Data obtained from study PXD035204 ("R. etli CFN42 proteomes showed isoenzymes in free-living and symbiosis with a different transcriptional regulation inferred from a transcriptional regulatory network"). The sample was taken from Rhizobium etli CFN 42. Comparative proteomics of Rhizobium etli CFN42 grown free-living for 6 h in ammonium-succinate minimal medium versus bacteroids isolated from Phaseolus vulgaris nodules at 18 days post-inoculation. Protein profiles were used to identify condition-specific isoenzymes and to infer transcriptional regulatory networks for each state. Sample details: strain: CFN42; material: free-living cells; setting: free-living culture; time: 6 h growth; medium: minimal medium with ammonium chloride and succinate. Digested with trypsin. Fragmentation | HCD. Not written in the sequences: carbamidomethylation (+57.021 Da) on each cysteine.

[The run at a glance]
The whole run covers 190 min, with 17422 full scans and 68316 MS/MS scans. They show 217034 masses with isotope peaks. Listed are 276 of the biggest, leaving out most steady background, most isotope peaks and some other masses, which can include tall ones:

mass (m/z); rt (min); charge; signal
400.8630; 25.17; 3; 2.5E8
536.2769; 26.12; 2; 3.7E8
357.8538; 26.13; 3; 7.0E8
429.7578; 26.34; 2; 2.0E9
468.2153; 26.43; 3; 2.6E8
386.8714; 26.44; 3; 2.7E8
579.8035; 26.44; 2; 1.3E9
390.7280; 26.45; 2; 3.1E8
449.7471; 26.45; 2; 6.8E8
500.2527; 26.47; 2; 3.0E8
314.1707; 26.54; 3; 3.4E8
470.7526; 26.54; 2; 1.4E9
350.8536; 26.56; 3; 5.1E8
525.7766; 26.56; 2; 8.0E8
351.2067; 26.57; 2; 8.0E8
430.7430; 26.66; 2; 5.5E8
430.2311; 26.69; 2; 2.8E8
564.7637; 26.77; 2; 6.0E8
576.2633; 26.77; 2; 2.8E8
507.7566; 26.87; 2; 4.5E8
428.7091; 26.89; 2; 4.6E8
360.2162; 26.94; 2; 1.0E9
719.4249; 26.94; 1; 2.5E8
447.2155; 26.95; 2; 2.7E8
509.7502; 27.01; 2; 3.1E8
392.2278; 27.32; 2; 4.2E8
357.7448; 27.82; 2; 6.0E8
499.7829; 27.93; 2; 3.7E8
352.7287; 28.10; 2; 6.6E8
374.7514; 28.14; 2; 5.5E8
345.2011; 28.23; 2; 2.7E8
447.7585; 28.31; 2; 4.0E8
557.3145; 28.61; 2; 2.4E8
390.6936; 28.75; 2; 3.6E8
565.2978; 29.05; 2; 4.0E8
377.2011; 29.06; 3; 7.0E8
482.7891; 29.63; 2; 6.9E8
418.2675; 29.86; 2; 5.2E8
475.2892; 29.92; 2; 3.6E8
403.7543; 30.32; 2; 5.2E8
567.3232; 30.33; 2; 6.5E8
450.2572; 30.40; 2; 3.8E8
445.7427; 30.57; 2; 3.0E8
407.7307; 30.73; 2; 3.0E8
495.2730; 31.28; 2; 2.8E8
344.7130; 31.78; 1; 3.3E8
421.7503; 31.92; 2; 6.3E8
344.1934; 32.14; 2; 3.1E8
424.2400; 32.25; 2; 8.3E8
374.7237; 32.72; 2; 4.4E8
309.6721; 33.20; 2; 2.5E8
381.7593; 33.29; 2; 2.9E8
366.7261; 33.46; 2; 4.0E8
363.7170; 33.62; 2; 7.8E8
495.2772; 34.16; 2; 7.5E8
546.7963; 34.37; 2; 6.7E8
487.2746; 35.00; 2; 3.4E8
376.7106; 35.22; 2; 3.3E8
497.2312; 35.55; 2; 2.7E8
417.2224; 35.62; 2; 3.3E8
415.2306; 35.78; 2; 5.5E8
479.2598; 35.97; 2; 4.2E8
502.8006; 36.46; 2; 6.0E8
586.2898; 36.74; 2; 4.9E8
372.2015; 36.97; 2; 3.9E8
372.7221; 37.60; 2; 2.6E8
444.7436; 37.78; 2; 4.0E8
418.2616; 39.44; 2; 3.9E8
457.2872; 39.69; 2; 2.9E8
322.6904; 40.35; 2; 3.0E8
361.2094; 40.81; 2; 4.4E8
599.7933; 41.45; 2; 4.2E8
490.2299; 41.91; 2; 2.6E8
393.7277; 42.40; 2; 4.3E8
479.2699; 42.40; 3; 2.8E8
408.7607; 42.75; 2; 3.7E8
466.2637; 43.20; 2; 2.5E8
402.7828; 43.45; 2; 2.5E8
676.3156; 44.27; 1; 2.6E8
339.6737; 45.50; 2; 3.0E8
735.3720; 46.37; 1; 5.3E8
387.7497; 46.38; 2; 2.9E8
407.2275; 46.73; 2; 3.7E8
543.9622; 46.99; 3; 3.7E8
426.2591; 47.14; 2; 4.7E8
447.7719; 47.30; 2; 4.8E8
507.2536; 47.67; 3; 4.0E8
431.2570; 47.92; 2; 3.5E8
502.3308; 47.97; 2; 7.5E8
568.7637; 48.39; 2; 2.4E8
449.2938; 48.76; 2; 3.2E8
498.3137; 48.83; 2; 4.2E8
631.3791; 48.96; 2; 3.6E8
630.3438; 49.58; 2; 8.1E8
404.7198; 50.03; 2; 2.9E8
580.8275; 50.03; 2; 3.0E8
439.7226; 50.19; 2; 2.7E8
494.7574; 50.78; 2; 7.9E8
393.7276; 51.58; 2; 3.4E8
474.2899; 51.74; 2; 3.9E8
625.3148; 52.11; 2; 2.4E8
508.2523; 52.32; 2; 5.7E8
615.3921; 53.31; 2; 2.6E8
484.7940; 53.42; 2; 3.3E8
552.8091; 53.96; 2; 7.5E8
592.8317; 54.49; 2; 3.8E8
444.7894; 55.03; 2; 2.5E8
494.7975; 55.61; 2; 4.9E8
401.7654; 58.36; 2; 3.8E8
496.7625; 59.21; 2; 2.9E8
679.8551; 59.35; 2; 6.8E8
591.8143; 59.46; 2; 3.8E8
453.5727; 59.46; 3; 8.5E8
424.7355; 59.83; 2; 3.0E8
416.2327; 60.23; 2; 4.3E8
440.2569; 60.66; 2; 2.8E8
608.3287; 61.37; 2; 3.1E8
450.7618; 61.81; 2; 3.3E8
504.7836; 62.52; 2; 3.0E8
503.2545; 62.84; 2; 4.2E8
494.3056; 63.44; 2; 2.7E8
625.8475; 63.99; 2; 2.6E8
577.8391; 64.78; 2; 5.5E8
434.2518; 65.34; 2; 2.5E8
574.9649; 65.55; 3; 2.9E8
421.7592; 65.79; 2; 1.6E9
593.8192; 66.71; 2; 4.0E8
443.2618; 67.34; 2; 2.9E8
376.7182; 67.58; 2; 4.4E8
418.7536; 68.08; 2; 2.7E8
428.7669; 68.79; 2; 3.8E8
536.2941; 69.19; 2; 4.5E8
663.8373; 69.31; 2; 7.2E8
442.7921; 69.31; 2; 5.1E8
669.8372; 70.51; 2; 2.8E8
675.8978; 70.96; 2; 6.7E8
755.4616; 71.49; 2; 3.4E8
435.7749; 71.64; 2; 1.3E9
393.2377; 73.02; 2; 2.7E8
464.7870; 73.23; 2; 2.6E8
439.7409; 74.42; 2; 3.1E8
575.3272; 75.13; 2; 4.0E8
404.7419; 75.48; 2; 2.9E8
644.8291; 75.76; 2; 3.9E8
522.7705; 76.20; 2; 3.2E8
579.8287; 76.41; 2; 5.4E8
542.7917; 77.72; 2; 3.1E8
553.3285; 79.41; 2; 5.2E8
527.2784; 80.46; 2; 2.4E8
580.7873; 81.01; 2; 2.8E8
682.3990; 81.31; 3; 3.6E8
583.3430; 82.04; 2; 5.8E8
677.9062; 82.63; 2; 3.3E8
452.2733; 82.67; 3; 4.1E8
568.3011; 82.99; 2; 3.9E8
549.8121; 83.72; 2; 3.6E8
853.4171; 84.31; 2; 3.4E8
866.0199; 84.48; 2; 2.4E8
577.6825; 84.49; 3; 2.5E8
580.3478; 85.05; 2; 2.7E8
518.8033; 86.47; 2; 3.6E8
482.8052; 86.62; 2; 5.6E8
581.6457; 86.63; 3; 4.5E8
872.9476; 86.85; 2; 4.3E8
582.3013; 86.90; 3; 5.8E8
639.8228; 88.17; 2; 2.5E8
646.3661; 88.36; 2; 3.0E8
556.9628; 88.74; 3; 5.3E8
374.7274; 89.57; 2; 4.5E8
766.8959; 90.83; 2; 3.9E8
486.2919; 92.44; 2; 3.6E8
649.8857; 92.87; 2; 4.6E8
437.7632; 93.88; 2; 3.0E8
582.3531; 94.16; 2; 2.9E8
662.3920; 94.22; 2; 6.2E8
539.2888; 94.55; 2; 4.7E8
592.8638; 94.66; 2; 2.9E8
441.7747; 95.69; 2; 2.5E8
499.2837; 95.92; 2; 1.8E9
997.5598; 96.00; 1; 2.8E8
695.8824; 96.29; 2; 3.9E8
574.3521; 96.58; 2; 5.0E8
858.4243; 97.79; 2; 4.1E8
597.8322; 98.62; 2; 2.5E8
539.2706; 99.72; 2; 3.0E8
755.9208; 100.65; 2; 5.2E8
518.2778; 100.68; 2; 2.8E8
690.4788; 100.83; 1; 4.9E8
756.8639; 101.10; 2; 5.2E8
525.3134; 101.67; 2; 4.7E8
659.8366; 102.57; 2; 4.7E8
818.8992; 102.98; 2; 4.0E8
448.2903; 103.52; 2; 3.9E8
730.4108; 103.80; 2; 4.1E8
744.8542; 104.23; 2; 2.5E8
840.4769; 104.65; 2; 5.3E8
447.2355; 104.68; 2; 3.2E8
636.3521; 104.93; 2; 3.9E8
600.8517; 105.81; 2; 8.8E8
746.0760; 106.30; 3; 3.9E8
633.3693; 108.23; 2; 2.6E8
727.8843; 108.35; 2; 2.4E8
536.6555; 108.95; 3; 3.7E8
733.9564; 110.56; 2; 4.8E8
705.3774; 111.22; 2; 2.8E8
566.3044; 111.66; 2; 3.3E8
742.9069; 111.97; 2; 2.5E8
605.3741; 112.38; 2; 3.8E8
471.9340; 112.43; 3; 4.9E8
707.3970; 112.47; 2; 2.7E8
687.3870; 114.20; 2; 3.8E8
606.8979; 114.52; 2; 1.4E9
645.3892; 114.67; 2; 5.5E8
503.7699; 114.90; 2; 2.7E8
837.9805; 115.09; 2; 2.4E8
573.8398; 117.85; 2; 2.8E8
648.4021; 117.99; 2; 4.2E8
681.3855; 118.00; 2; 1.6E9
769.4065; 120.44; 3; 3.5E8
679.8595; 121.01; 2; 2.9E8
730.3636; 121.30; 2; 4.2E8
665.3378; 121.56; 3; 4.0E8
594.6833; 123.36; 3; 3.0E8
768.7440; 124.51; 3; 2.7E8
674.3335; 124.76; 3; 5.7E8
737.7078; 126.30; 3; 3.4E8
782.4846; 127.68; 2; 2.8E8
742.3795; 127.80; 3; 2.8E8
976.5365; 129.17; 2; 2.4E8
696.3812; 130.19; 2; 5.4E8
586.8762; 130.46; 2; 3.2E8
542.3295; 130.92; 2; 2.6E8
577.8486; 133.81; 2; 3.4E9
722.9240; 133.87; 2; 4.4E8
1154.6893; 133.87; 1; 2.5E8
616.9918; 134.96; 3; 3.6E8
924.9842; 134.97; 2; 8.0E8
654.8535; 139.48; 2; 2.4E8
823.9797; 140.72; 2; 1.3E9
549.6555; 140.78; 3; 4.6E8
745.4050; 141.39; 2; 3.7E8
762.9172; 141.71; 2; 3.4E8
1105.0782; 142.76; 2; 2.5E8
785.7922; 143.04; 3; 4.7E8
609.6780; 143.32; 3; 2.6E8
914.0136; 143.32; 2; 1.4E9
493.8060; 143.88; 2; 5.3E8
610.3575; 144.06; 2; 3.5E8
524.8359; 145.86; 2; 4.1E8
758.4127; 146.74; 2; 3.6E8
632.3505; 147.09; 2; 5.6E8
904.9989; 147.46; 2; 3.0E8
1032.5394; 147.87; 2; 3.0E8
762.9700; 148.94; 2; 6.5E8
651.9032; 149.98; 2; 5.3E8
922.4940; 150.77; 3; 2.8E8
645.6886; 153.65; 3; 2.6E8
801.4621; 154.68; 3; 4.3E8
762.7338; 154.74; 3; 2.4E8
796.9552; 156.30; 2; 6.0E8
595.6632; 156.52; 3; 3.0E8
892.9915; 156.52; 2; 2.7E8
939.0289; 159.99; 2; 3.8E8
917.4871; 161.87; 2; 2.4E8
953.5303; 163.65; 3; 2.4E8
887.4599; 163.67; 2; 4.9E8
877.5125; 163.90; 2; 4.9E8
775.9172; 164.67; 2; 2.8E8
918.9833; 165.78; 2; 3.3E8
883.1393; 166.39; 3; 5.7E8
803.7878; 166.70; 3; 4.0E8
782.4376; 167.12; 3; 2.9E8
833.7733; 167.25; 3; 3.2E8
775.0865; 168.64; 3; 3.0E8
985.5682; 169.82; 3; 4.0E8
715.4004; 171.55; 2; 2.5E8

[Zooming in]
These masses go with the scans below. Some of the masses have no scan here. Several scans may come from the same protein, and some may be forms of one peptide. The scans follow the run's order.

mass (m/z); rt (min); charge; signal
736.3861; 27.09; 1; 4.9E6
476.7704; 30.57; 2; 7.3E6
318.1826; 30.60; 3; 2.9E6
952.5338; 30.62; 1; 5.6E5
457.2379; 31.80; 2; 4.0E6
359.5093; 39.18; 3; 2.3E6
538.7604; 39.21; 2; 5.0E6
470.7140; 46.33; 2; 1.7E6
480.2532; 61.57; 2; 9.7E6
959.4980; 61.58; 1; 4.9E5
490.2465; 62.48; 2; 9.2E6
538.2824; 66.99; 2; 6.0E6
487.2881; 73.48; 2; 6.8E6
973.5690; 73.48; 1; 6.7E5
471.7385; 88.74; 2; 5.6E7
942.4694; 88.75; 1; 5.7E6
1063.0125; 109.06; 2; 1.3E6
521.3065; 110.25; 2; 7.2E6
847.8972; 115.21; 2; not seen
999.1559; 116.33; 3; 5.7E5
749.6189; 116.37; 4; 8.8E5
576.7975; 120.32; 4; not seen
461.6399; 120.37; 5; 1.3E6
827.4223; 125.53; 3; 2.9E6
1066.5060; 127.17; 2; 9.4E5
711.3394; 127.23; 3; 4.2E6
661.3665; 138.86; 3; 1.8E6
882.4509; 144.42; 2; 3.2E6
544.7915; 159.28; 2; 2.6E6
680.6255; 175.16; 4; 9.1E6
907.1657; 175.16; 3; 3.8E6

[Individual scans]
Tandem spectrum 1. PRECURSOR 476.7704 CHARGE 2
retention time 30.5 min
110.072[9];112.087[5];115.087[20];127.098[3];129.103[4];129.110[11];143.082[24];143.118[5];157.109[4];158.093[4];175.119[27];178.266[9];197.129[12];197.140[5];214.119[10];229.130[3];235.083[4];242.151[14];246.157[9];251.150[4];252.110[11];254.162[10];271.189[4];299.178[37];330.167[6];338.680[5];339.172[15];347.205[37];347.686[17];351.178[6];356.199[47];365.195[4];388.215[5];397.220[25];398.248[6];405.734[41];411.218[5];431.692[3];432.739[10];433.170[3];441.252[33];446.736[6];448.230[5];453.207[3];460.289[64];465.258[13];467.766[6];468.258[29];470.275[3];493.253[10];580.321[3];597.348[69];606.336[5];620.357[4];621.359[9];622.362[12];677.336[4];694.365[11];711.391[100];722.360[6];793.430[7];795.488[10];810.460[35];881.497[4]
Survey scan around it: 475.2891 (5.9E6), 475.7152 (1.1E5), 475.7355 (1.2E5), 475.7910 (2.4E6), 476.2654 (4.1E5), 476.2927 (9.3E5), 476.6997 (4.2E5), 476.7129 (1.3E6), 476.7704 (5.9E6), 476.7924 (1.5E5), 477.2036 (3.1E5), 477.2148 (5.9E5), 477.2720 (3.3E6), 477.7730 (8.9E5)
Suggested sequence: AAVNHLTAR
How sure: confident
Source protein: ATP-dependent RNA helicase protein (deaD, Q2K875)
Peak identities: H immonium = 110.072, R-NH3 immonium = 112.087, a2+ = 115.087, b2+ = 143.082, y1-H2O+ = 157.109, y1-NH3+ = 158.093, y1+ = 175.119, internal VN = 214.119, y2-NH3+ = 229.130, b3+ = 242.151, y2+ = 246.157, internal HL = 251.150, internal NH = 252.110, y5++ = 299.178, y3+ = 347.205, y6-NH3++ = 347.686, internal VNH = 351.178, internal NHL = 365.195, y7-NH3++ = 397.220, y7++ = 405.734, y8-NH3++ = 432.739, y8++ = 441.252, y4+ = 460.289, a5+ = 465.258, precursor-H2O++ = 467.766, precursor-NH3++ = 468.258, b5+ = 493.253, y5-NH3+ = 580.321, y5+ = 597.348, b6+ = 606.336, y6-NH3+ = 694.365, y6+ = 711.391, y7-NH3+ = 793.430, y7+ = 810.460, y8+ = 881.497

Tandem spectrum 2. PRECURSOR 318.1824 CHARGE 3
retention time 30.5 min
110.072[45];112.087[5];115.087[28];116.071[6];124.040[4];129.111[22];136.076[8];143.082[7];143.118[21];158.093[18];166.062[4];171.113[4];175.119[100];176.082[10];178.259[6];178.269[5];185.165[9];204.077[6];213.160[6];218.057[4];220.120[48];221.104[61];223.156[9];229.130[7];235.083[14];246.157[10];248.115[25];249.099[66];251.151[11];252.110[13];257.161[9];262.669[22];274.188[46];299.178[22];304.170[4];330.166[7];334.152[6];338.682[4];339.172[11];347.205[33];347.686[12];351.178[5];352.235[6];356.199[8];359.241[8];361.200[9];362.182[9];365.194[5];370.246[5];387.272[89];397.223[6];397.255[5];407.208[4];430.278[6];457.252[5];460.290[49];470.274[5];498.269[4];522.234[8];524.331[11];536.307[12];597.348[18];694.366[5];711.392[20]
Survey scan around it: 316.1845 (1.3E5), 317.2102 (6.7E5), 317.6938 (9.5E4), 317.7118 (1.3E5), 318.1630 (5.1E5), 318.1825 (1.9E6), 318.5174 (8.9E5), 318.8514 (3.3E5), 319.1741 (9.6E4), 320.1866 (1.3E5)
The same neutral mass as scan 1, in a different charge state and at about the same time. Shared peaks include scan 1's b2+, y1+, y2+, y3+, y4+, y5+, y5++ and y6+.
Suggested sequence: AAVNHLTAR
How sure: confident
Source protein: ATP-dependent RNA helicase protein (deaD, Q2K875)
Peak identities: H immonium = 110.072, R-NH3 immonium = 112.087, a2+ = 115.087, b2+ = 143.082, y1-NH3+ = 158.093, y1+ = 175.119, y2-NH3+ = 229.130, y2+ = 246.157, y5++ = 299.178, y3+ = 347.205, y6-NH3++ = 347.686, internal VNH = 351.178, internal NHL = 365.194, y7-NH3++ = 397.223, y4+ = 460.290, y5+ = 597.348, y6-NH3+ = 694.366, y6+ = 711.392

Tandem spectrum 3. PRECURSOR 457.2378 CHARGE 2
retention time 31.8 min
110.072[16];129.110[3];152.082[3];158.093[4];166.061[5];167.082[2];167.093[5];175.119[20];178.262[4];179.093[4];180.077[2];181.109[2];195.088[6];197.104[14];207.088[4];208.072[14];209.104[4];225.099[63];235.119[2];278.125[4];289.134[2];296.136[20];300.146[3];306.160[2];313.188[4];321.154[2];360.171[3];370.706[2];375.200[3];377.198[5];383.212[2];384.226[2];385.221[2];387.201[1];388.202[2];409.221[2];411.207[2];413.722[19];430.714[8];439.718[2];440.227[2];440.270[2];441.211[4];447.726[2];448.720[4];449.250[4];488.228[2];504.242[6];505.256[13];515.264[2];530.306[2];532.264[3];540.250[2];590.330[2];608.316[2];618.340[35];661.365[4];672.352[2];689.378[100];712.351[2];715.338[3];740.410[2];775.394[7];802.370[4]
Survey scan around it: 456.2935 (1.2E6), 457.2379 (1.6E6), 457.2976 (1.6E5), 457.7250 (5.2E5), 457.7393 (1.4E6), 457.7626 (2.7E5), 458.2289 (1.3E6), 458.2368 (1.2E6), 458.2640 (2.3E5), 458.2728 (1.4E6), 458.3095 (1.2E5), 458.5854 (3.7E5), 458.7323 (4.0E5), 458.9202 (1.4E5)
Suggested sequence: SHALQAMR
How sure: confident
Source protein: ATP-dependent RNA helicase protein (deaD, Q2K875)
Peak identities: H immonium = 110.072, y1-NH3+ = 158.093, y1+ = 175.119, internal HA-CO = 181.109, a2+ = 197.104, b2-H2O+ = 207.088, internal HA = 209.104, b2+ = 225.099, b3-H2O+ = 278.125, y2-NH3+ = 289.134, b3+ = 296.136, y2+ = 306.160, internal ALQ = 313.188, y3-NH3+ = 360.171, y3+ = 377.198, internal ALQA = 384.226, b4+ = 409.221, y7++ = 413.722, y4-NH3+ = 488.228, y4+ = 505.256, b6+ = 608.316, y5+ = 618.340, y6-NH3+ = 672.352, y6+ = 689.378

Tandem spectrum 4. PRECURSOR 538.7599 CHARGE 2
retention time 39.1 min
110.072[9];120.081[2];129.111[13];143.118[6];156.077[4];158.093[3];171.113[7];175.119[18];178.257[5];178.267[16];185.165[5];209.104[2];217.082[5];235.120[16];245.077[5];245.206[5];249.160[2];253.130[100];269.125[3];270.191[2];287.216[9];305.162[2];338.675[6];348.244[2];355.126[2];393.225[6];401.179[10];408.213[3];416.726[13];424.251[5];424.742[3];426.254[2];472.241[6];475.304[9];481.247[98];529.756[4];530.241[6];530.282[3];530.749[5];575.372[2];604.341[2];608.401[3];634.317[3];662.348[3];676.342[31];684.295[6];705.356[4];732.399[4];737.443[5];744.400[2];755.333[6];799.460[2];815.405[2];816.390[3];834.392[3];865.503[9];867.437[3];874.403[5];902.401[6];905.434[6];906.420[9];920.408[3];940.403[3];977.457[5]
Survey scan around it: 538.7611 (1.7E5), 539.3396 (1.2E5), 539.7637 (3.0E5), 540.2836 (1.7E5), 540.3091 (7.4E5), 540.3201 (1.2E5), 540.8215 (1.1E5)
Suggested sequence: DERPGEAFR
How sure: confident
Source protein: ATP-dependent RNA helicase protein (deaD, Q2K875)
Peak identities: F immonium = 120.081, y1-NH3+ = 158.093, y1+ = 175.119, a2+ = 217.082, b2+ = 245.077, b5-H2O++ = 269.125, y2-NH3+ = 305.162, y6++ = 338.675, y3+ = 393.225, b3+ = 401.179, y7-NH3++ = 408.213, y7++ = 416.726, y8-H2O++ = 472.241, y8++ = 481.247, precursor-H2O++ = 529.756, y6+ = 676.342, b6+ = 684.295, b7+ = 755.333, a8+ = 874.403, b8+ = 902.401

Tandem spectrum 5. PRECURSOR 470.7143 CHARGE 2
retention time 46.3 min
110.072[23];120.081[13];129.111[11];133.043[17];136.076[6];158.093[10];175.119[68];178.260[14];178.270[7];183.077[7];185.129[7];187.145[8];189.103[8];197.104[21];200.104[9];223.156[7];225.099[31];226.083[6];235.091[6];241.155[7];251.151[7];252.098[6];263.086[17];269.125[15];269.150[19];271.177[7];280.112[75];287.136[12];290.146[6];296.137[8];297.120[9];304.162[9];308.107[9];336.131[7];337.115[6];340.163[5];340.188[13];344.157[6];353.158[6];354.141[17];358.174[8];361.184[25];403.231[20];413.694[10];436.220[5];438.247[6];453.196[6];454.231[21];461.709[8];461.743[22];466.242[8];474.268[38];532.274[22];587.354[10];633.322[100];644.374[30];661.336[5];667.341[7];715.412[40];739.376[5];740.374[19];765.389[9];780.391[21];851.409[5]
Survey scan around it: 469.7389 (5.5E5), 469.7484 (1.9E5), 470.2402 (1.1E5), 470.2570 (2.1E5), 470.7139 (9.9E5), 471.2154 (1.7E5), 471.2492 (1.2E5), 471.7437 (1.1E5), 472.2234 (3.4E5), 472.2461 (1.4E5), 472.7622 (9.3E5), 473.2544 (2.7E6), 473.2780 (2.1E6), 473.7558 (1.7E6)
Suggested sequence: CFTEVER
How sure: confident
Source protein: Holo-[acyl-carrier-protein] synthase (acpS, Q2KAE5)
Peak identities: F immonium = 120.081, a1+ = 133.043, y1-NH3+ = 158.093, y1+ = 175.119, a2+ = 280.112, y2-NH3+ = 287.136, y2+ = 304.162, b2+ = 308.107, y3+ = 403.231, precursor-H2O++ = 461.709, y4+ = 532.274, y5+ = 633.322, y6+ = 780.391

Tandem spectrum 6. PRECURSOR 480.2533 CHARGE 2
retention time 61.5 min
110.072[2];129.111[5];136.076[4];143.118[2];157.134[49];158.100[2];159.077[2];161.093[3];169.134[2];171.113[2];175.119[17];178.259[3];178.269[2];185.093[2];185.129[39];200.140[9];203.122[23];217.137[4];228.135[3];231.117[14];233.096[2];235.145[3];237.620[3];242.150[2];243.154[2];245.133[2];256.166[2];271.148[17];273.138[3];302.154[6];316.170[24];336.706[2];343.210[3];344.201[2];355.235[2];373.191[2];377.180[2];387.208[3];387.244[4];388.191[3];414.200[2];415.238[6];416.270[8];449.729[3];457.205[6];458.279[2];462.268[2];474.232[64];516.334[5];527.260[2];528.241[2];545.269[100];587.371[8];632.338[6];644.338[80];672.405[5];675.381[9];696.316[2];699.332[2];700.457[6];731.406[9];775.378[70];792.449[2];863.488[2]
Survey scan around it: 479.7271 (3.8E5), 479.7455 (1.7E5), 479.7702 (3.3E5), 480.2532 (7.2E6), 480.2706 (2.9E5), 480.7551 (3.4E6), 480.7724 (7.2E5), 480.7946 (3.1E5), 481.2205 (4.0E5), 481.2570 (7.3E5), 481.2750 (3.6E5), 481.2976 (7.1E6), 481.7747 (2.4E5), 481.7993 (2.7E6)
Suggested sequence: ALMVAPSDR
How sure: confident
Source protein: ATP-dependent RNA helicase protein (deaD, Q2K875)
Peak identities: internal VA-CO = 143.118, a2+ = 157.134, internal VA = 171.113, y1+ = 175.119, internal PS = 185.093, b2+ = 185.129, internal MV-CO = 203.122, internal LM-CO = 217.137, internal MV = 231.117, y4++ = 237.620, internal LM = 245.133, y5++ = 273.138, internal MVA = 302.154, b3+ = 316.170, internal LMV = 344.201, y3+ = 377.180, a4+ = 387.244, y7++ = 388.191, b4+ = 415.238, y4-NH3+ = 457.205, y4+ = 474.232, y5-H2O+ = 527.260, y5-NH3+ = 528.241, y5+ = 545.269, y6+ = 644.338, y7+ = 775.378

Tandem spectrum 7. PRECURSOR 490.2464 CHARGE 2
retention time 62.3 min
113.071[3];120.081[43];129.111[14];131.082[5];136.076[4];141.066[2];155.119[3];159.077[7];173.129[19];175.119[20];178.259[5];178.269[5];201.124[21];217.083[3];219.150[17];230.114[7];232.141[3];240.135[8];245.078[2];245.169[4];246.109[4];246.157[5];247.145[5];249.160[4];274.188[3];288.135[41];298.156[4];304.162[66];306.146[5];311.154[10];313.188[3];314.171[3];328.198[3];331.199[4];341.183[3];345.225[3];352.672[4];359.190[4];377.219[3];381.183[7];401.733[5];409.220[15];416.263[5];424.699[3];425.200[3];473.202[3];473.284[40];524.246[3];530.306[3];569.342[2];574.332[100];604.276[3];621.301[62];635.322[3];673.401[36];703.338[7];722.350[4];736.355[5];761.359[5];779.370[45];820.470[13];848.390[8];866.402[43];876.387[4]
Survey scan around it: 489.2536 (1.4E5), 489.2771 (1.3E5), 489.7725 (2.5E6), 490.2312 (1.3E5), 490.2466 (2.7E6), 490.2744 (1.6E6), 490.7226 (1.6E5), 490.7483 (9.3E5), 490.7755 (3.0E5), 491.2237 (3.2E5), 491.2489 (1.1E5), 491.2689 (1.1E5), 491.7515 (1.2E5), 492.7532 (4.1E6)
Suggested sequence: LSGTPDFSR
How sure: confident
Source protein: ATP-dependent RNA helicase protein (deaD, Q2K875)
Peak identities: F immonium = 120.081, a2+ = 173.129, y1+ = 175.119, b2+ = 201.124, b3-H2O+ = 240.135, internal SGT = 246.109, y5++ = 311.154, a4+ = 331.199, b4-H2O+ = 341.183, y6-H2O++ = 352.672, b4+ = 359.190, y7-H2O++ = 381.183, y3+ = 409.220, y8-H2O++ = 424.699, y8-H2O++ M+1 = 425.200, y4+ = 524.246, y5-NH3+ = 604.276, y5+ = 621.301, y6+ = 722.350, y7-H2O+ = 761.359, y7+ = 779.370, y8-H2O+ = 848.390, y8+ = 866.402
Probable co-eluting peptide: GTFVTGAAVR (2+, m/z 489.77): b2+ = 159.077, y2+ = 274.188, b3+ = 306.146, y3+ = 345.225, y4+ = 416.263, y5+ = 473.284, y6+ = 574.332, y7+ = 673.401, y8+ = 820.470

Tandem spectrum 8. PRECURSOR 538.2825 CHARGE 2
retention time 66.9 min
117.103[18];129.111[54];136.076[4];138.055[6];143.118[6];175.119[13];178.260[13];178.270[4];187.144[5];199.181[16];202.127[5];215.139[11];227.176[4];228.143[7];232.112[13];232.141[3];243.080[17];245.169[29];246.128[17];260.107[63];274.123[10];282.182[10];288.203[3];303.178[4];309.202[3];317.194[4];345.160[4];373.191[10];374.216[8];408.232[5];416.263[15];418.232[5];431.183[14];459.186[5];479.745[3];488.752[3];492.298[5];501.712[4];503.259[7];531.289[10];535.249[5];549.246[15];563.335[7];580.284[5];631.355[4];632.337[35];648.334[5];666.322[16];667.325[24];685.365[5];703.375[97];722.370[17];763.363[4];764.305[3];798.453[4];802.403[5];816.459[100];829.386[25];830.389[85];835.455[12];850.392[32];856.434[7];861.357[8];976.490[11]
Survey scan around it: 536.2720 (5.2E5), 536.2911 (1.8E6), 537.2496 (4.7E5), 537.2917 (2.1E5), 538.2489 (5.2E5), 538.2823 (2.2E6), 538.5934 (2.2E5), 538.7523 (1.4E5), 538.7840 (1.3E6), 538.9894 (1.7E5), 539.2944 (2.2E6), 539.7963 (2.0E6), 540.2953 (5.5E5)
Suggested sequence: VCIATDVAAR
How sure: confident
Source protein: ATP-dependent RNA helicase protein (deaD, Q2K875)
Peak identities: y1+ = 175.119, a2+ = 232.112, b2+ = 260.107, y3+ = 317.194, internal CIA = 345.160, b3+ = 373.191, y4+ = 416.263, y9-H2O++ = 479.745, y9++ = 488.752, y5+ = 531.289, y6+ = 632.337, y7-H2O+ = 685.365, y7+ = 703.375, y8-H2O+ = 798.453, y8+ = 816.459, y9+ = 976.490

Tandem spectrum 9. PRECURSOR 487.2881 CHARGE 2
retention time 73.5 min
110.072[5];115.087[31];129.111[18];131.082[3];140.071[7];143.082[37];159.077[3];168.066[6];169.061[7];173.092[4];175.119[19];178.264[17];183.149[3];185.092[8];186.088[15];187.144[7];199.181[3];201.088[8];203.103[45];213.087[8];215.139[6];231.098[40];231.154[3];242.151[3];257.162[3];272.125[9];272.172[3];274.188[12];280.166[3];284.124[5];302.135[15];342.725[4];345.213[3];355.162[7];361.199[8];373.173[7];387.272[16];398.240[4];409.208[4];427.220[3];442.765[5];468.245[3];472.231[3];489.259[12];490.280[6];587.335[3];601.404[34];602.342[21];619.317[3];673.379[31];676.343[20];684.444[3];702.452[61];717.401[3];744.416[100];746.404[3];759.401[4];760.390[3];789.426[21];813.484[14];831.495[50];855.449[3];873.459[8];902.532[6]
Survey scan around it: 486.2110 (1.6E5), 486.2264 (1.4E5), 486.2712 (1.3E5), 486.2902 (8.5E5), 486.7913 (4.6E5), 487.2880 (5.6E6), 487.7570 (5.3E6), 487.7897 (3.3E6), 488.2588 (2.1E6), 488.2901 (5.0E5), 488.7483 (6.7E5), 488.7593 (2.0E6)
Suggested sequence: AAETLTIVR
How sure: confident
Source protein: Exodeoxyribonuclease V alpha subunit protein (recD, Q2K6J6)
Peak identities: a2+ = 115.087, b2+ = 143.082, y1+ = 175.119, y2-NH3+ = 257.162, b3+ = 272.125, y2+ = 274.188, internal AET-H2O = 284.124, internal AET = 302.135, y6-H2O++ = 342.725, b4-H2O+ = 355.162, b4+ = 373.173, y3+ = 387.272, y8-H2O++ = 442.765, b5-H2O+ = 468.245, y5+ = 601.404, y6-H2O+ = 684.444, y6+ = 702.452, y7-H2O+ = 813.484, y7+ = 831.495, y8+ = 902.532

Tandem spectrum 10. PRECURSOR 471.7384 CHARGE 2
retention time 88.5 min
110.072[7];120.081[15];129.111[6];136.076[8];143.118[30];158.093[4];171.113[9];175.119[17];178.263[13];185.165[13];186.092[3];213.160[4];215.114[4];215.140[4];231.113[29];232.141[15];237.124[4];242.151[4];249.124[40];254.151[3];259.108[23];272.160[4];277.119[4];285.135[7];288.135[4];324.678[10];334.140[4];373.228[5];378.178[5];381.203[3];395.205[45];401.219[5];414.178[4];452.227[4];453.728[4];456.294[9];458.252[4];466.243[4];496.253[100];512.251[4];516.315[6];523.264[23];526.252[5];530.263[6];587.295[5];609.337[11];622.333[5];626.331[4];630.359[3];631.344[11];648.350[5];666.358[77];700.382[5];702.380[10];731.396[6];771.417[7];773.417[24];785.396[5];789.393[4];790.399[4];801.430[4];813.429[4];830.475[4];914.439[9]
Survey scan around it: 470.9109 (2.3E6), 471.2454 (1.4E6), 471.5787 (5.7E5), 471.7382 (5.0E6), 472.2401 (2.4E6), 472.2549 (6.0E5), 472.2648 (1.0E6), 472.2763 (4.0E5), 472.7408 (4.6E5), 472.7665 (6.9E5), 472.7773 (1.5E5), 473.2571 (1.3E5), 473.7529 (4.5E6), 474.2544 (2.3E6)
Suggested sequence: EFGLTYGR
How sure: confident
Source protein: Large ribosomal subunit protein bL20 (rplT, Q2KDK1)
Peak identities: F immonium = 120.081, Y immonium = 136.076, internal GL-CO = 143.118, y1-NH3+ = 158.093, internal GL = 171.113, y1+ = 175.119, y2-NH3+ = 215.114, internal LT = 215.140, y2+ = 232.141, a2+ = 249.124, internal GLT-H2O = 254.151, b2-H2O+ = 259.108, internal GLT = 272.160, b2+ = 277.119, y6-H2O++ = 324.678, b3+ = 334.140, y3-NH3+ = 378.178, y3+ = 395.205, y4+ = 496.253, b5-H2O+ = 530.263, y5+ = 609.337, y6-H2O+ = 648.350, y6+ = 666.358, y7+ = 813.429

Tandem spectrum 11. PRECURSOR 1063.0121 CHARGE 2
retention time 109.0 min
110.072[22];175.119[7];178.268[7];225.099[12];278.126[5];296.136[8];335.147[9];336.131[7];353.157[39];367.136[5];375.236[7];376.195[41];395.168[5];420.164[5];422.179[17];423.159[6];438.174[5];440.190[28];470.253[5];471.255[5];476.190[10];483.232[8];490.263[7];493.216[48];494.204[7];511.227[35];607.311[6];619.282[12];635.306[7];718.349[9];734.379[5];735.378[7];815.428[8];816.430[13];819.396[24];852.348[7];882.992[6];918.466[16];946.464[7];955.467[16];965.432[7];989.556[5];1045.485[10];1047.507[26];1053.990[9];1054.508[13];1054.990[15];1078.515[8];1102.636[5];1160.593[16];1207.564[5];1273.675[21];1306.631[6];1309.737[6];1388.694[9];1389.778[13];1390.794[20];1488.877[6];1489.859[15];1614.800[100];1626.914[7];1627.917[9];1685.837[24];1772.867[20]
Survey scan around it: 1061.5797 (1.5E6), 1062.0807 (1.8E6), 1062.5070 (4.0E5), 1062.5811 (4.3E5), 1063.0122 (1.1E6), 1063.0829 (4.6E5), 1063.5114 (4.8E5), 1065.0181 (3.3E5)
Suggested sequence: TNHSAPEDLIEVTVQDGGSR
How sure: confident
Source protein: ATP-dependent RNA helicase protein (deaD, Q2K875)
Peak identities: H immonium = 110.072, y1+ = 175.119, internal HS = 225.099, internal HSA-H2O = 278.126, internal HSA = 296.136, b3-H2O+ = 335.147, b3-NH3+ = 336.131, b3+ = 353.157, y4+ = 376.195, b4-H2O+ = 422.179, b4-NH3+ = 423.159, b4+ = 440.190, a5+ = 483.232, b5-H2O+ = 493.216, b5-NH3+ = 494.204, b5+ = 511.227, y6+ = 619.282, y7+ = 718.349, y8+ = 819.396, b8+ = 852.348, y9+ = 918.466, y18-H2O++ = 946.464, y18++ = 955.467, b9+ = 965.432, y10+ = 1047.507, precursor-NH3++ = 1054.508, b10+ = 1078.515, y11+ = 1160.593, b11+ = 1207.564, y12+ = 1273.675, b12+ = 1306.631, y13+ = 1388.694, y15+ = 1614.800, y16+ = 1685.837, y17+ = 1772.867

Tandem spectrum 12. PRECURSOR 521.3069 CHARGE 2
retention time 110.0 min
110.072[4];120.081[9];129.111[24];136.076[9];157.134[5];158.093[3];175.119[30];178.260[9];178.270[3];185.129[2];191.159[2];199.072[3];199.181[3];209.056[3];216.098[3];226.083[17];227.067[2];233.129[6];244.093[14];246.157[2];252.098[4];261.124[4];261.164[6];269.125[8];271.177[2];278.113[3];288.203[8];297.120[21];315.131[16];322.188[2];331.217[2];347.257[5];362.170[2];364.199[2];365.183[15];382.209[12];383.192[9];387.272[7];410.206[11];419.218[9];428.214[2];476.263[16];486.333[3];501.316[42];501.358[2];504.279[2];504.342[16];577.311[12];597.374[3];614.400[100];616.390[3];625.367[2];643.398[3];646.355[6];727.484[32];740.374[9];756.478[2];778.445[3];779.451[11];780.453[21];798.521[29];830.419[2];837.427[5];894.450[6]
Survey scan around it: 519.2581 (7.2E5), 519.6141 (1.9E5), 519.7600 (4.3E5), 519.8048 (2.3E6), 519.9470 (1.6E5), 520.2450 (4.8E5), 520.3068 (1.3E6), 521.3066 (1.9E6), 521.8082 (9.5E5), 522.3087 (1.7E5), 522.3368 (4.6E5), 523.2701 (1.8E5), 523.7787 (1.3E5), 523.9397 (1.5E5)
Suggested sequence: ENAIINVLR
How sure: confident
Source protein: ATP-dependent RNA helicase protein (deaD, Q2K875)
Peak identities: internal AI-CO = 157.134, y1-NH3+ = 158.093, y1+ = 175.119, internal AI = 185.129, a2+ = 216.098, b2-H2O+ = 226.083, b2-NH3+ = 227.067, b2+ = 244.093, y2-NH3+ = 271.177, y2+ = 288.203, b3-H2O+ = 297.120, b3+ = 315.131, y3+ = 387.272, b4-H2O+ = 410.206, b4+ = 428.214, y4+ = 501.316, y5-NH3+ = 597.374, y5+ = 614.400, y6+ = 727.484, y7+ = 798.521

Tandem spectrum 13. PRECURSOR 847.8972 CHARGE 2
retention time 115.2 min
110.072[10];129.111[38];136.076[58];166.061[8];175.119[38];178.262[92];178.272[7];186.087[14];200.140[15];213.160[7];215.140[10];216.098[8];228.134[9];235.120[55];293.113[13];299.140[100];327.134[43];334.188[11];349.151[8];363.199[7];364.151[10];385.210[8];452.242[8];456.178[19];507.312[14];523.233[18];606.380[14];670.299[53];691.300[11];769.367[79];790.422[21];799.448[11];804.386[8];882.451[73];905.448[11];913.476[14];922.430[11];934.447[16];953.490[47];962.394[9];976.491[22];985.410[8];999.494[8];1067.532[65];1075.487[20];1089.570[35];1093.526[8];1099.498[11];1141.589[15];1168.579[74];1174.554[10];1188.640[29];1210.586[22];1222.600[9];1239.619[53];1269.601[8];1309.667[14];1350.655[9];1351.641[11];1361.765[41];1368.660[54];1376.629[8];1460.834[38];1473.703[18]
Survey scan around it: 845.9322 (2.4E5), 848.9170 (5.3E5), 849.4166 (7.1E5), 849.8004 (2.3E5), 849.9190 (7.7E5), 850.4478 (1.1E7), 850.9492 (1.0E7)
Suggested sequence: YYEATNAIVFCSTR
How sure: confident
Source protein: ATP-dependent RNA helicase protein (deaD, Q2K875)
Peak identities: Y immonium = 136.076, y1+ = 175.119, internal NA = 186.087, internal IV = 213.160, internal TN = 216.098, internal YE = 293.113, a2+ = 299.140, b2+ = 327.134, y3+ = 363.199, internal YEA = 364.151, b3+ = 456.178, y4+ = 523.233, y5+ = 670.299, y6+ = 769.367, y7+ = 882.451, y8+ = 953.490, y9+ = 1067.532, y10+ = 1168.579, y11-NH3+ = 1222.600, y11+ = 1239.619, y12-H2O+ = 1350.655, y12-NH3+ = 1351.641, y12+ = 1368.660

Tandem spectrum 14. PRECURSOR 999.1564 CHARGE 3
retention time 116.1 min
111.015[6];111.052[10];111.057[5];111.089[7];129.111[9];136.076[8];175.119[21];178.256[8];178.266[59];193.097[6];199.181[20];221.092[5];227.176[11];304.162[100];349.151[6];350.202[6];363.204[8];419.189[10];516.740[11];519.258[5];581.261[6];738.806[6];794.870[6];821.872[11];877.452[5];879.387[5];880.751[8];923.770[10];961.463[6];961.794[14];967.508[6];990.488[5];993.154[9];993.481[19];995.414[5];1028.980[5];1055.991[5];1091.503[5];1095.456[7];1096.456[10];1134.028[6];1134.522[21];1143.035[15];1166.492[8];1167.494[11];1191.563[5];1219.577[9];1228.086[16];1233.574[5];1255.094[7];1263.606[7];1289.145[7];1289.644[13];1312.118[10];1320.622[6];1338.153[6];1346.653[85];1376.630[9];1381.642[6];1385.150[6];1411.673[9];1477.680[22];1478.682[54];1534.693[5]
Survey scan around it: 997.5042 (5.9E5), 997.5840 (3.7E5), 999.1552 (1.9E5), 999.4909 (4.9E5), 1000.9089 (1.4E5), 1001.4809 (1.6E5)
Suggested sequence: LLENAGISAAWARPPSAEEVNERDDER
How sure: fairly confident
Source protein: ATP-dependent RNA helicase protein (deaD, Q2K875)
Peak identities: y1+ = 175.119, a2+ = 199.181, b2+ = 227.176, y2+ = 304.162, y3+ = 419.189, y8++ = 516.740, y9++ = 581.261, y14++ = 821.872, y24+++ = 880.751, y25+++ = 923.770, y26+++ = 961.463, y26+++ M+1 = 961.794, precursor-H2O+++ = 993.154, precursor-NH3+++ = 993.481, y20-H2O++ = 1134.028, y20-NH3++ = 1134.522, y20++ = 1143.035, y22-NH3++ = 1219.577, y22++ = 1228.086, y23-NH3++ = 1255.094, y23++ = 1263.606, b24++ = 1289.145, b24++ M+1 = 1289.644, y24-NH3++ = 1312.118, y24++ = 1320.622, b25-NH3++ = 1338.153, b25++ = 1346.653, y25-NH3++ = 1376.630, y25++ = 1385.150

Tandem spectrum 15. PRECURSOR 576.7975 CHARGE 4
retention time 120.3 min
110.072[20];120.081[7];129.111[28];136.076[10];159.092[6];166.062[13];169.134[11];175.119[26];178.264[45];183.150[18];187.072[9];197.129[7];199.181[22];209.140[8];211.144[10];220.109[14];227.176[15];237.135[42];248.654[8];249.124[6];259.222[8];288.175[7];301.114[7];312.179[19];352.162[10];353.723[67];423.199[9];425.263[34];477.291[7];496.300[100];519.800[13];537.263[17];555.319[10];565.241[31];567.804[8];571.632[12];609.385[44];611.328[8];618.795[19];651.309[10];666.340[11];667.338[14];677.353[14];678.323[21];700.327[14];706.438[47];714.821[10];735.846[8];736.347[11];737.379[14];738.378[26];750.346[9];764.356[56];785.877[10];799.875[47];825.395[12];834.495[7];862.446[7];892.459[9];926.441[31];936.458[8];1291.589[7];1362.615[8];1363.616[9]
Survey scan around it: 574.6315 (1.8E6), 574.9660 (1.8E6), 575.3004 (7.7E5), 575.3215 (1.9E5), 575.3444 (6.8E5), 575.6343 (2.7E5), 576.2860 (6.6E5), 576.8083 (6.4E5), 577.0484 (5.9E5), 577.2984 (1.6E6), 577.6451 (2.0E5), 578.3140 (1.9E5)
Suggested sequence: VHDAVEVWHYYAGAPLALHR
How sure: confident
Source protein: Hypothetical conserved protein (RHE_CH03813, Q2K3M5)
Peak identities: H immonium = 110.072, Y immonium = 136.076, W immonium = 159.092, y1+ = 175.119, internal PL-CO = 183.150, internal DA = 187.072, a2+ = 209.140, internal PL = 211.144, b2+ = 237.135, y4++ = 248.654, y2+ = 312.179, b3+ = 352.162, y6++ = 353.723, b4+ = 423.199, y3+ = 425.263, y4+ = 496.300, b9++ = 537.263, y5+ = 609.385, b10++ = 618.795, b6+ = 651.309, b11++ = 700.327, y6+ = 706.438, b12++ = 735.846, b12++ M+1 = 736.347, b13++ = 764.356, b14++ = 799.875, y8+ = 834.495, b8+ = 936.458

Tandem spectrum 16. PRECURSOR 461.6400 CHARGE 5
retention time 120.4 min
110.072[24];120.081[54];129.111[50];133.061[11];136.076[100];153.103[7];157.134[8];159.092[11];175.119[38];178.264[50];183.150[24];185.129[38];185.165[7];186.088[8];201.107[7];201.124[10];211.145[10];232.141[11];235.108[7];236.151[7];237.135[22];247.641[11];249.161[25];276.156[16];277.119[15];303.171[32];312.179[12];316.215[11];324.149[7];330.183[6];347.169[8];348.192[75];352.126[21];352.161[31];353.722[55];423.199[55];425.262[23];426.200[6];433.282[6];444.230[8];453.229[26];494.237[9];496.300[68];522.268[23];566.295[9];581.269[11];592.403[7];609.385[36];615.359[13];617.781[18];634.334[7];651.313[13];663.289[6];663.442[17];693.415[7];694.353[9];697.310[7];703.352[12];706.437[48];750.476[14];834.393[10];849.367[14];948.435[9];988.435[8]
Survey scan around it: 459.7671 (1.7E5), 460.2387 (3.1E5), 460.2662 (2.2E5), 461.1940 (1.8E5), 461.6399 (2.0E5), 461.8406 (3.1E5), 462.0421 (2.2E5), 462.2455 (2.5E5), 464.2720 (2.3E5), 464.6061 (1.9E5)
Same neutral mass as scan 15, in a different charge state and at about the same time. The peaks in common include scan 15's b6+, y1+, y2+, y3+, y4+, y5+, y6+ and y6++.
Suggested sequence: VHDAVEVWHYYAGAPLALHR
How sure: confident
Source protein: Hypothetical conserved protein (RHE_CH03813, Q2K3M5)
Peak identities: H immonium = 110.072, Y immonium = 136.076, internal LA-CO = 157.134, W immonium = 159.092, y1+ = 175.119, internal PL-CO = 183.150, internal LA = 185.129, internal PL = 211.145, internal YA = 235.108, y6+++ = 236.151, b2+ = 237.135, y2+ = 312.179, internal WH = 324.149, b3+ = 352.161, y6++ = 353.722, b4+ = 423.199, y3+ = 425.262, y4+ = 496.300, b5+ = 522.268, y5+ = 609.385, b6+ = 651.313, y6+ = 706.437

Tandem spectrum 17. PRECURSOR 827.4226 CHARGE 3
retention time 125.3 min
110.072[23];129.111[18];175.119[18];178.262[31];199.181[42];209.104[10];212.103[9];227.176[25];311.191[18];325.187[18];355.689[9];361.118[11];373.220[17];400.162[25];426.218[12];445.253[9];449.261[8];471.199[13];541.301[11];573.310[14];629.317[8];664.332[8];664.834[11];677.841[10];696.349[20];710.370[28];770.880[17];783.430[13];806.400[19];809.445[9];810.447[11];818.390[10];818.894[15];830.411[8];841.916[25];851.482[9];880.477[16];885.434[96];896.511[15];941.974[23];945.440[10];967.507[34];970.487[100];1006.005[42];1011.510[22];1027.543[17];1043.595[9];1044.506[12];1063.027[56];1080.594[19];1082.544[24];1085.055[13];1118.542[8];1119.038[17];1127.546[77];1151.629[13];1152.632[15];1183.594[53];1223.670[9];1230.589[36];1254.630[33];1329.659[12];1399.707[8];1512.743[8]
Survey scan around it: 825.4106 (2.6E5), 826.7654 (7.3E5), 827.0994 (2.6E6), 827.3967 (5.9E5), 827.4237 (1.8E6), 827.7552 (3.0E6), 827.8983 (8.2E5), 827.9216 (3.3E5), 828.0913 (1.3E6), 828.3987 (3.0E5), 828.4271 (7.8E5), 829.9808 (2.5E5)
Relative to scan 14, this peptide measures about 515.20 Da lighter. Recurring here: that scan's b2+ and y1+. Moved by the same mass, divided by the ion's charge: that scan's y20++ to 885.434 (y16++ here), y22++ to 970.487 (y18++ here), y23++ to 1006.005 (y19++ here), y24++ to 1063.027 (y20++ here).
Suggested sequence: LLENAGISAAWARPPSAEEVNER
How sure: confident
Source protein: ATP-dependent RNA helicase protein (deaD, Q2K875)
Peak identities: y1+ = 175.119, a2+ = 199.181, b2+ = 227.176, b5+ = 541.301, y12++ = 677.841, y13++ = 770.880, y14++ = 806.400, y15++ = 841.916, y16++ = 885.434, y17++ = 941.974, y18++ = 970.487, y19++ = 1006.005, y20++ = 1063.027, y21-H2O++ = 1118.542, y21-NH3++ = 1119.038

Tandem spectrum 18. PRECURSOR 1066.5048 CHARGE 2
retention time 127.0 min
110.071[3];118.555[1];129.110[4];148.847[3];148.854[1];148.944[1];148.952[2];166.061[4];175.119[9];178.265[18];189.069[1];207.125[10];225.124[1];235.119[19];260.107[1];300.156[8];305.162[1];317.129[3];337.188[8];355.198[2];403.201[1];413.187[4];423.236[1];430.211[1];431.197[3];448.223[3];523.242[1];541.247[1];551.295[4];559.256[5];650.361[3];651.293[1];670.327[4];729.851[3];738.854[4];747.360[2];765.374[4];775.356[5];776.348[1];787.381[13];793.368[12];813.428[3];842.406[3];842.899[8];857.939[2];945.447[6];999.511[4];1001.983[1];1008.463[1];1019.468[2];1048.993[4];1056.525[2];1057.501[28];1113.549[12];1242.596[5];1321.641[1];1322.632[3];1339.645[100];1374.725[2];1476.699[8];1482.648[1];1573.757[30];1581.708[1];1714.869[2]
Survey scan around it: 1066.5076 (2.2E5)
Suggested sequence: ELGMQPHPEGGWYVQTFR
How sure: confident
Source protein: Hypothetical conserved protein (RHE_CH03813, Q2K3M5)
Peak identities: H immonium = 110.071, y1+ = 175.119, internal GM = 189.069, internal PH-CO = 207.125, b2-H2O+ = 225.124, internal PH = 235.119, internal MQ = 260.107, b3+ = 300.156, y2-NH3+ = 305.162, internal GMQ = 317.129, a4+ = 403.201, b4-H2O+ = 413.187, y3+ = 423.236, internal LGMQ = 430.211, b4+ = 431.197, b5-H2O+ = 541.247, y4+ = 551.295, b5+ = 559.256, y5+ = 650.361, b12-H2O++ = 651.293, y11++ = 670.327, y12-H2O++ = 729.851, y12++ = 738.854, a7+ = 765.374, b7-H2O+ = 775.356, b7-NH3+ = 776.348, y13++ = 787.381, b7+ = 793.368, y6+ = 813.428, y14-H2O++ = 842.406, y14-NH3++ = 842.899, y16++ = 945.447, y7+ = 999.511, y17++ = 1001.983, b9+ = 1019.468, y8+ = 1056.525, precursor-H2O++ = 1057.501, y9+ = 1113.549, y10+ = 1242.596, y11-H2O+ = 1321.641, y11-NH3+ = 1322.632, y11+ = 1339.645, y12+ = 1476.699, b13+ = 1482.648, y13+ = 1573.757, b14+ = 1581.708

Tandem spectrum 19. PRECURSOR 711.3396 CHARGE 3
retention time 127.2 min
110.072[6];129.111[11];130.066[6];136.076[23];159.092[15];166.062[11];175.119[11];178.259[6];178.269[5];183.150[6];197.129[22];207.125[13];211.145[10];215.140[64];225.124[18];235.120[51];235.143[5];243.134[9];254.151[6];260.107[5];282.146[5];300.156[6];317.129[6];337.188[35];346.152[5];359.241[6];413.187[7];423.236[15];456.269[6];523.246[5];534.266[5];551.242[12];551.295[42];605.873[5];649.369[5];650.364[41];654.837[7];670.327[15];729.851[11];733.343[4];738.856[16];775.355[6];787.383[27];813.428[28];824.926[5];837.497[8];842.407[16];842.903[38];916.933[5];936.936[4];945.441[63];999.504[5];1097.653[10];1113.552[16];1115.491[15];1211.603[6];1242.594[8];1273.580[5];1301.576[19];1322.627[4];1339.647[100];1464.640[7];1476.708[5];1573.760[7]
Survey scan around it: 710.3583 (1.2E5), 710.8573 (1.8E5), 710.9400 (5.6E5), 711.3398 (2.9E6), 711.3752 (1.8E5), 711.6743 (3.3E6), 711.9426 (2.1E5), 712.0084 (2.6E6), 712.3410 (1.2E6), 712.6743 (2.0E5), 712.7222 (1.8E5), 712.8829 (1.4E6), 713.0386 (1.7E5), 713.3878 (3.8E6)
Same neutral mass as scan 18, at another charge and at about the same time. Shared peaks include that scan's y10+, y11+, y11++, y12+, y12++, y13+, y13++ and y16++.
Suggested sequence: ELGMQPHPEGGWYVQTFR
How sure: confident
Source protein: Hypothetical conserved protein (RHE_CH03813, Q2K3M5)
Peak identities: H immonium = 110.072, Y immonium = 136.076, W immonium = 159.092, y1+ = 175.119, internal PH-CO = 207.125, a2+ = 215.140, b2-H2O+ = 225.124, internal PH = 235.120, b2+ = 243.134, internal MQ = 260.107, b3-H2O+ = 282.146, b3+ = 300.156, internal GMQ = 317.129, b4-H2O+ = 413.187, y3+ = 423.236, y4-NH3+ = 534.266, y4+ = 551.295, y5+ = 650.364, y11++ = 670.327, y12-H2O++ = 729.851, y12++ = 738.856, b7-H2O+ = 775.355, y13++ = 787.383, y6+ = 813.428, y14-H2O++ = 842.407, y14-NH3++ = 842.903, y15++ = 916.933, y16-NH3++ = 936.936, y16++ = 945.441, y7+ = 999.504, y9+ = 1113.552, b11-H2O+ = 1115.491, y10+ = 1242.594, b12-H2O+ = 1301.576, y11-NH3+ = 1322.627, y11+ = 1339.647, b13-H2O+ = 1464.640, y12+ = 1476.708, y13+ = 1573.760

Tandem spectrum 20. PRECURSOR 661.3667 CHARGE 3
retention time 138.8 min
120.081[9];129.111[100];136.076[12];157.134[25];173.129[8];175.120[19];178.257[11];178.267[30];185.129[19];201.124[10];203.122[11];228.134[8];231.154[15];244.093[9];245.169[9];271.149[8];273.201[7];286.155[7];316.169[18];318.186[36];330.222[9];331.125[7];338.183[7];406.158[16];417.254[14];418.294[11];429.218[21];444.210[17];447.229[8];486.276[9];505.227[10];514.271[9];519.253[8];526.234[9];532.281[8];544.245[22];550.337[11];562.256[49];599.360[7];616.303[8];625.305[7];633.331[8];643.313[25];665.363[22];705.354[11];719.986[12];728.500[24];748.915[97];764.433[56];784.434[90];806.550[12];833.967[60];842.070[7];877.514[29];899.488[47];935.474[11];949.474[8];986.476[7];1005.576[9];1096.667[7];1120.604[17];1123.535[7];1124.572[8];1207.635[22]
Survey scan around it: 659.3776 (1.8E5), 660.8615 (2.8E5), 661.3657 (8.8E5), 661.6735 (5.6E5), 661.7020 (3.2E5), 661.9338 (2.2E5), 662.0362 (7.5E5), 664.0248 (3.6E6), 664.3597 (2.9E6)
Relative to scan 6, the neutral mass is about 1022.59 Da heavier. Shared peaks include that scan's b2+, b3+ and y1+. Shifted by that mass, divided by the ion's charge: that scan's y4++ to 748.915 (y13++ here), y5++ to 784.434 (y14++ here), y7++ to 899.488 (y16++ here).
Suggested sequence: ALMVAPSDRENAIINVLR
How sure: fairly confident
Source protein: ATP-dependent RNA helicase protein (deaD, Q2K875)
Peak identities: a2+ = 157.134, y1+ = 175.120, b2+ = 185.129, b3+ = 316.169, b5+ = 486.276, y10++ = 599.360, y13++ = 748.915, y14++ = 784.434, y15++ = 833.967, y16++ = 899.488

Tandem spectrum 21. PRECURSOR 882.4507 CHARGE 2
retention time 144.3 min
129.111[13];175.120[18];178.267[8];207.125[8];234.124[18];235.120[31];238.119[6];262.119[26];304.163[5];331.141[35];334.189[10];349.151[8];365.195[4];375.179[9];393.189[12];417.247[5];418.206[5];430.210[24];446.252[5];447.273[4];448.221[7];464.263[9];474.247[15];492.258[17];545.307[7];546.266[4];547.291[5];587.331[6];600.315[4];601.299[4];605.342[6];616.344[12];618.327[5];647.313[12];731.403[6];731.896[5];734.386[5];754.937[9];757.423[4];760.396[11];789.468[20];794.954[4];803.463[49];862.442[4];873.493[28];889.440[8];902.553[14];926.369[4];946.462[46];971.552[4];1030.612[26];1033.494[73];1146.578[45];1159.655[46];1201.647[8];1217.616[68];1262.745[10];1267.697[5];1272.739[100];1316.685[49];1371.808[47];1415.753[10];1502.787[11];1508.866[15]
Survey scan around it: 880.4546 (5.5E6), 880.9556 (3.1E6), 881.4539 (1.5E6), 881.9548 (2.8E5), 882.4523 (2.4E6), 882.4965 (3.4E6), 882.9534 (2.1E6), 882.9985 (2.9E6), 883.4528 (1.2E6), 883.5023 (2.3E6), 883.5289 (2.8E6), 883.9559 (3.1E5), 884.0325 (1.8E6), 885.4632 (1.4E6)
Suggested sequence: NFSVVALSGELTQNER
How sure: confident
Source protein: ATP-dependent RNA helicase protein (deaD, Q2K875)
Peak identities: y1+ = 175.120, a2+ = 234.124, b2+ = 262.119, y2+ = 304.163, b3-H2O+ = 331.141, b3+ = 349.151, y3+ = 418.206, b4-H2O+ = 430.210, b4+ = 448.221, y4+ = 546.266, b5+ = 547.291, b6-H2O+ = 600.315, b6-NH3+ = 601.299, b6+ = 618.327, y5+ = 647.313, y6+ = 760.396, y7+ = 889.440, y8+ = 946.462, y9+ = 1033.494, y10+ = 1146.578, y11+ = 1217.616, y12+ = 1316.685, y13+ = 1415.753, y14+ = 1502.787

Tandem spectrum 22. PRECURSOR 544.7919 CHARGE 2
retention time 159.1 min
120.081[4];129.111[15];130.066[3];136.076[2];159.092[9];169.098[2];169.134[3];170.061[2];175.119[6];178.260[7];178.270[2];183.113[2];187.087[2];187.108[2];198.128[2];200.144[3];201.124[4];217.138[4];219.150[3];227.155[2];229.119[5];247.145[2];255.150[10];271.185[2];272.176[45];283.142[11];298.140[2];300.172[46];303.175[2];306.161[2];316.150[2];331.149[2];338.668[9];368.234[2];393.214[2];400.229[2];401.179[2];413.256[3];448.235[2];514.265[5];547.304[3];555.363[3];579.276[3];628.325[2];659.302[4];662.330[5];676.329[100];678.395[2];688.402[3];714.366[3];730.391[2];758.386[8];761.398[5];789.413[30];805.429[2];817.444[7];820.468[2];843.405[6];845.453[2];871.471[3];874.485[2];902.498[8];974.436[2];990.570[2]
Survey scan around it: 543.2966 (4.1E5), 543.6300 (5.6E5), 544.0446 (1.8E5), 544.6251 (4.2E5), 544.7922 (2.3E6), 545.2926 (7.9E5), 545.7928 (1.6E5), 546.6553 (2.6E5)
Suggested sequence: WLIPMLCR
How sure: confident
Source protein: ATP-dependent RNA helicase protein (deaD, Q2K875)
Peak identities: W immonium = 159.092, y1+ = 175.119, a2+ = 272.176, b2+ = 300.172, y5++ = 338.668, b3+ = 413.256, y3+ = 448.235, y4+ = 579.276, y5-NH3+ = 659.302, y5+ = 676.329, y6+ = 789.413, y7+ = 902.498

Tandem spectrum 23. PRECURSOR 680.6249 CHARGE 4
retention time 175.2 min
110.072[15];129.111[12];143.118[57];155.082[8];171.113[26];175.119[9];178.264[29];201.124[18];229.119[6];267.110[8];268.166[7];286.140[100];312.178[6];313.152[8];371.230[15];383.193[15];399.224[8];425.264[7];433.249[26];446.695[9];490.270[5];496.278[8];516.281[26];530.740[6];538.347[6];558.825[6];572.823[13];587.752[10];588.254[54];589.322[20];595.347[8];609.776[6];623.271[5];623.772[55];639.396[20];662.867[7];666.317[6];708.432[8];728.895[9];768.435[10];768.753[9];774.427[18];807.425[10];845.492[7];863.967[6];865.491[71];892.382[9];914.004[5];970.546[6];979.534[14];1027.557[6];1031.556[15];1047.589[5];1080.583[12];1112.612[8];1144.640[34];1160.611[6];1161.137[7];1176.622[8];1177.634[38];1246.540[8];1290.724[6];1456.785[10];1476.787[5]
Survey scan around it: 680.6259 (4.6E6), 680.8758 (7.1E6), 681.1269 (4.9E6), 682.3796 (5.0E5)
Suggested sequence: GIDLPGLDLVIHADLPTNPETLLHR
How sure: confident
Source protein: ATP-dependent RNA helicase protein (deaD, Q2K875)
Peak identities: H immonium = 110.072, a2+ = 143.118, internal PG = 155.082, b2+ = 171.113, y1+ = 175.119, internal ID-CO = 201.124, internal ID = 229.119, internal LPG = 268.166, b3+ = 286.140, y2+ = 312.178, internal PTN = 313.152, a4+ = 371.230, internal DLPG = 383.193, b4+ = 399.224, y3+ = 425.264, y7++ = 433.249, y8++ = 490.270, b5+ = 496.278, y4+ = 538.347, y10++ = 589.322, internal PGLDLV = 595.347, y5+ = 639.396, y6+ = 768.435, y21+++ = 774.427, y14++ = 807.425, y15++ = 863.967, y7+ = 865.491, y8+ = 979.534, y18++ = 1027.557, y9+ = 1080.583, y20++ = 1112.612, y10-NH3+ = 1160.611, y21++ = 1161.137, y10+ = 1177.634, y11+ = 1290.724, y13+ = 1476.787

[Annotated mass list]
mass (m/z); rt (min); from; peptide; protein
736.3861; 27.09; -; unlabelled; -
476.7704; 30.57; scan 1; AAVNHLTAR; deaD
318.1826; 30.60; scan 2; AAVNHLTAR; deaD
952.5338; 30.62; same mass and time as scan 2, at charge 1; AAVNHLTAR; deaD
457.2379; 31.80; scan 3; SHALQAMR; deaD
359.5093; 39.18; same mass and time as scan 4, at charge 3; DERPGEAFR; deaD
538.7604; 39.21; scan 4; DERPGEAFR; deaD
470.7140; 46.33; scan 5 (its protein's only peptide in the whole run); CFTEVER; acpS (rests on one peptide)
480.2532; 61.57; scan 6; ALMVAPSDR; deaD
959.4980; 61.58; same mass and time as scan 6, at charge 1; ALMVAPSDR; deaD
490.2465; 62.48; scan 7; LSGTPDFSR; deaD
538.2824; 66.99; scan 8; VCIATDVAAR; deaD
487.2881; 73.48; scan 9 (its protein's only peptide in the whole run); AAETLTIVR; recD (rests on one peptide)
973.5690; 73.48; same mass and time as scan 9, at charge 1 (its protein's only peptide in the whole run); AAETLTIVR; recD (rests on one peptide)
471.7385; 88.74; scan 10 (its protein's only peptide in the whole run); EFGLTYGR; rplT (rests on one peptide)
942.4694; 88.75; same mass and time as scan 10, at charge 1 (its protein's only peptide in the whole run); EFGLTYGR; rplT (rests on one peptide)
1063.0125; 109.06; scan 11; TNHSAPEDLIEVTVQDGGSR; deaD
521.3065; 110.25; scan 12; ENAIINVLR; deaD
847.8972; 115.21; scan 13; YYEATNAIVFCSTR; deaD
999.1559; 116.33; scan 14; LLENAGISAAWARPPSAEEVNERDDER; deaD
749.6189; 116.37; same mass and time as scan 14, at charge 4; LLENAGISAAWARPPSAEEVNERDDER; deaD
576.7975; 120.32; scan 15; VHDAVEVWHYYAGAPLALHR; Hypothetical conserved protein (Q2K3M5)
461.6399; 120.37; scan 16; VHDAVEVWHYYAGAPLALHR; Hypothetical conserved protein (Q2K3M5)
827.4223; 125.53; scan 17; LLENAGISAAWARPPSAEEVNER; deaD
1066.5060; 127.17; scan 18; ELGMQPHPEGGWYVQTFR; Hypothetical conserved protein (Q2K3M5)
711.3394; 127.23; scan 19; ELGMQPHPEGGWYVQTFR; Hypothetical conserved protein (Q2K3M5)
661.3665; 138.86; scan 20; ALMVAPSDRENAIINVLR; deaD
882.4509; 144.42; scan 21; NFSVVALSGELTQNER; deaD
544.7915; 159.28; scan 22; WLIPMLCR; deaD
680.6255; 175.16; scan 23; GIDLPGLDLVIHADLPTNPETLLHR; deaD
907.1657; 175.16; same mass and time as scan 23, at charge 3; GIDLPGLDLVIHADLPTNPETLLHR; deaD

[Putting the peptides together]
- Scans 1, 2, 3, 4, 6, 7, 8, 11, 12, 13, 14, 17, 20, 21, 22 and 23: 15 peptides of ATP-dependent RNA helicase protein (deaD, Q2K875). These scans cover residues 223-263, 268-291, 297-331, 359-385, 426-445, 485-492, 542-550 and 564-572 of its 651 residues.
- Scans 15, 16, 18 and 19: 2 peptides of Hypothetical conserved protein (RHE_CH03813, Q2K3M5). These scans cover residues 9-26 and 54-73 of its 140 residues.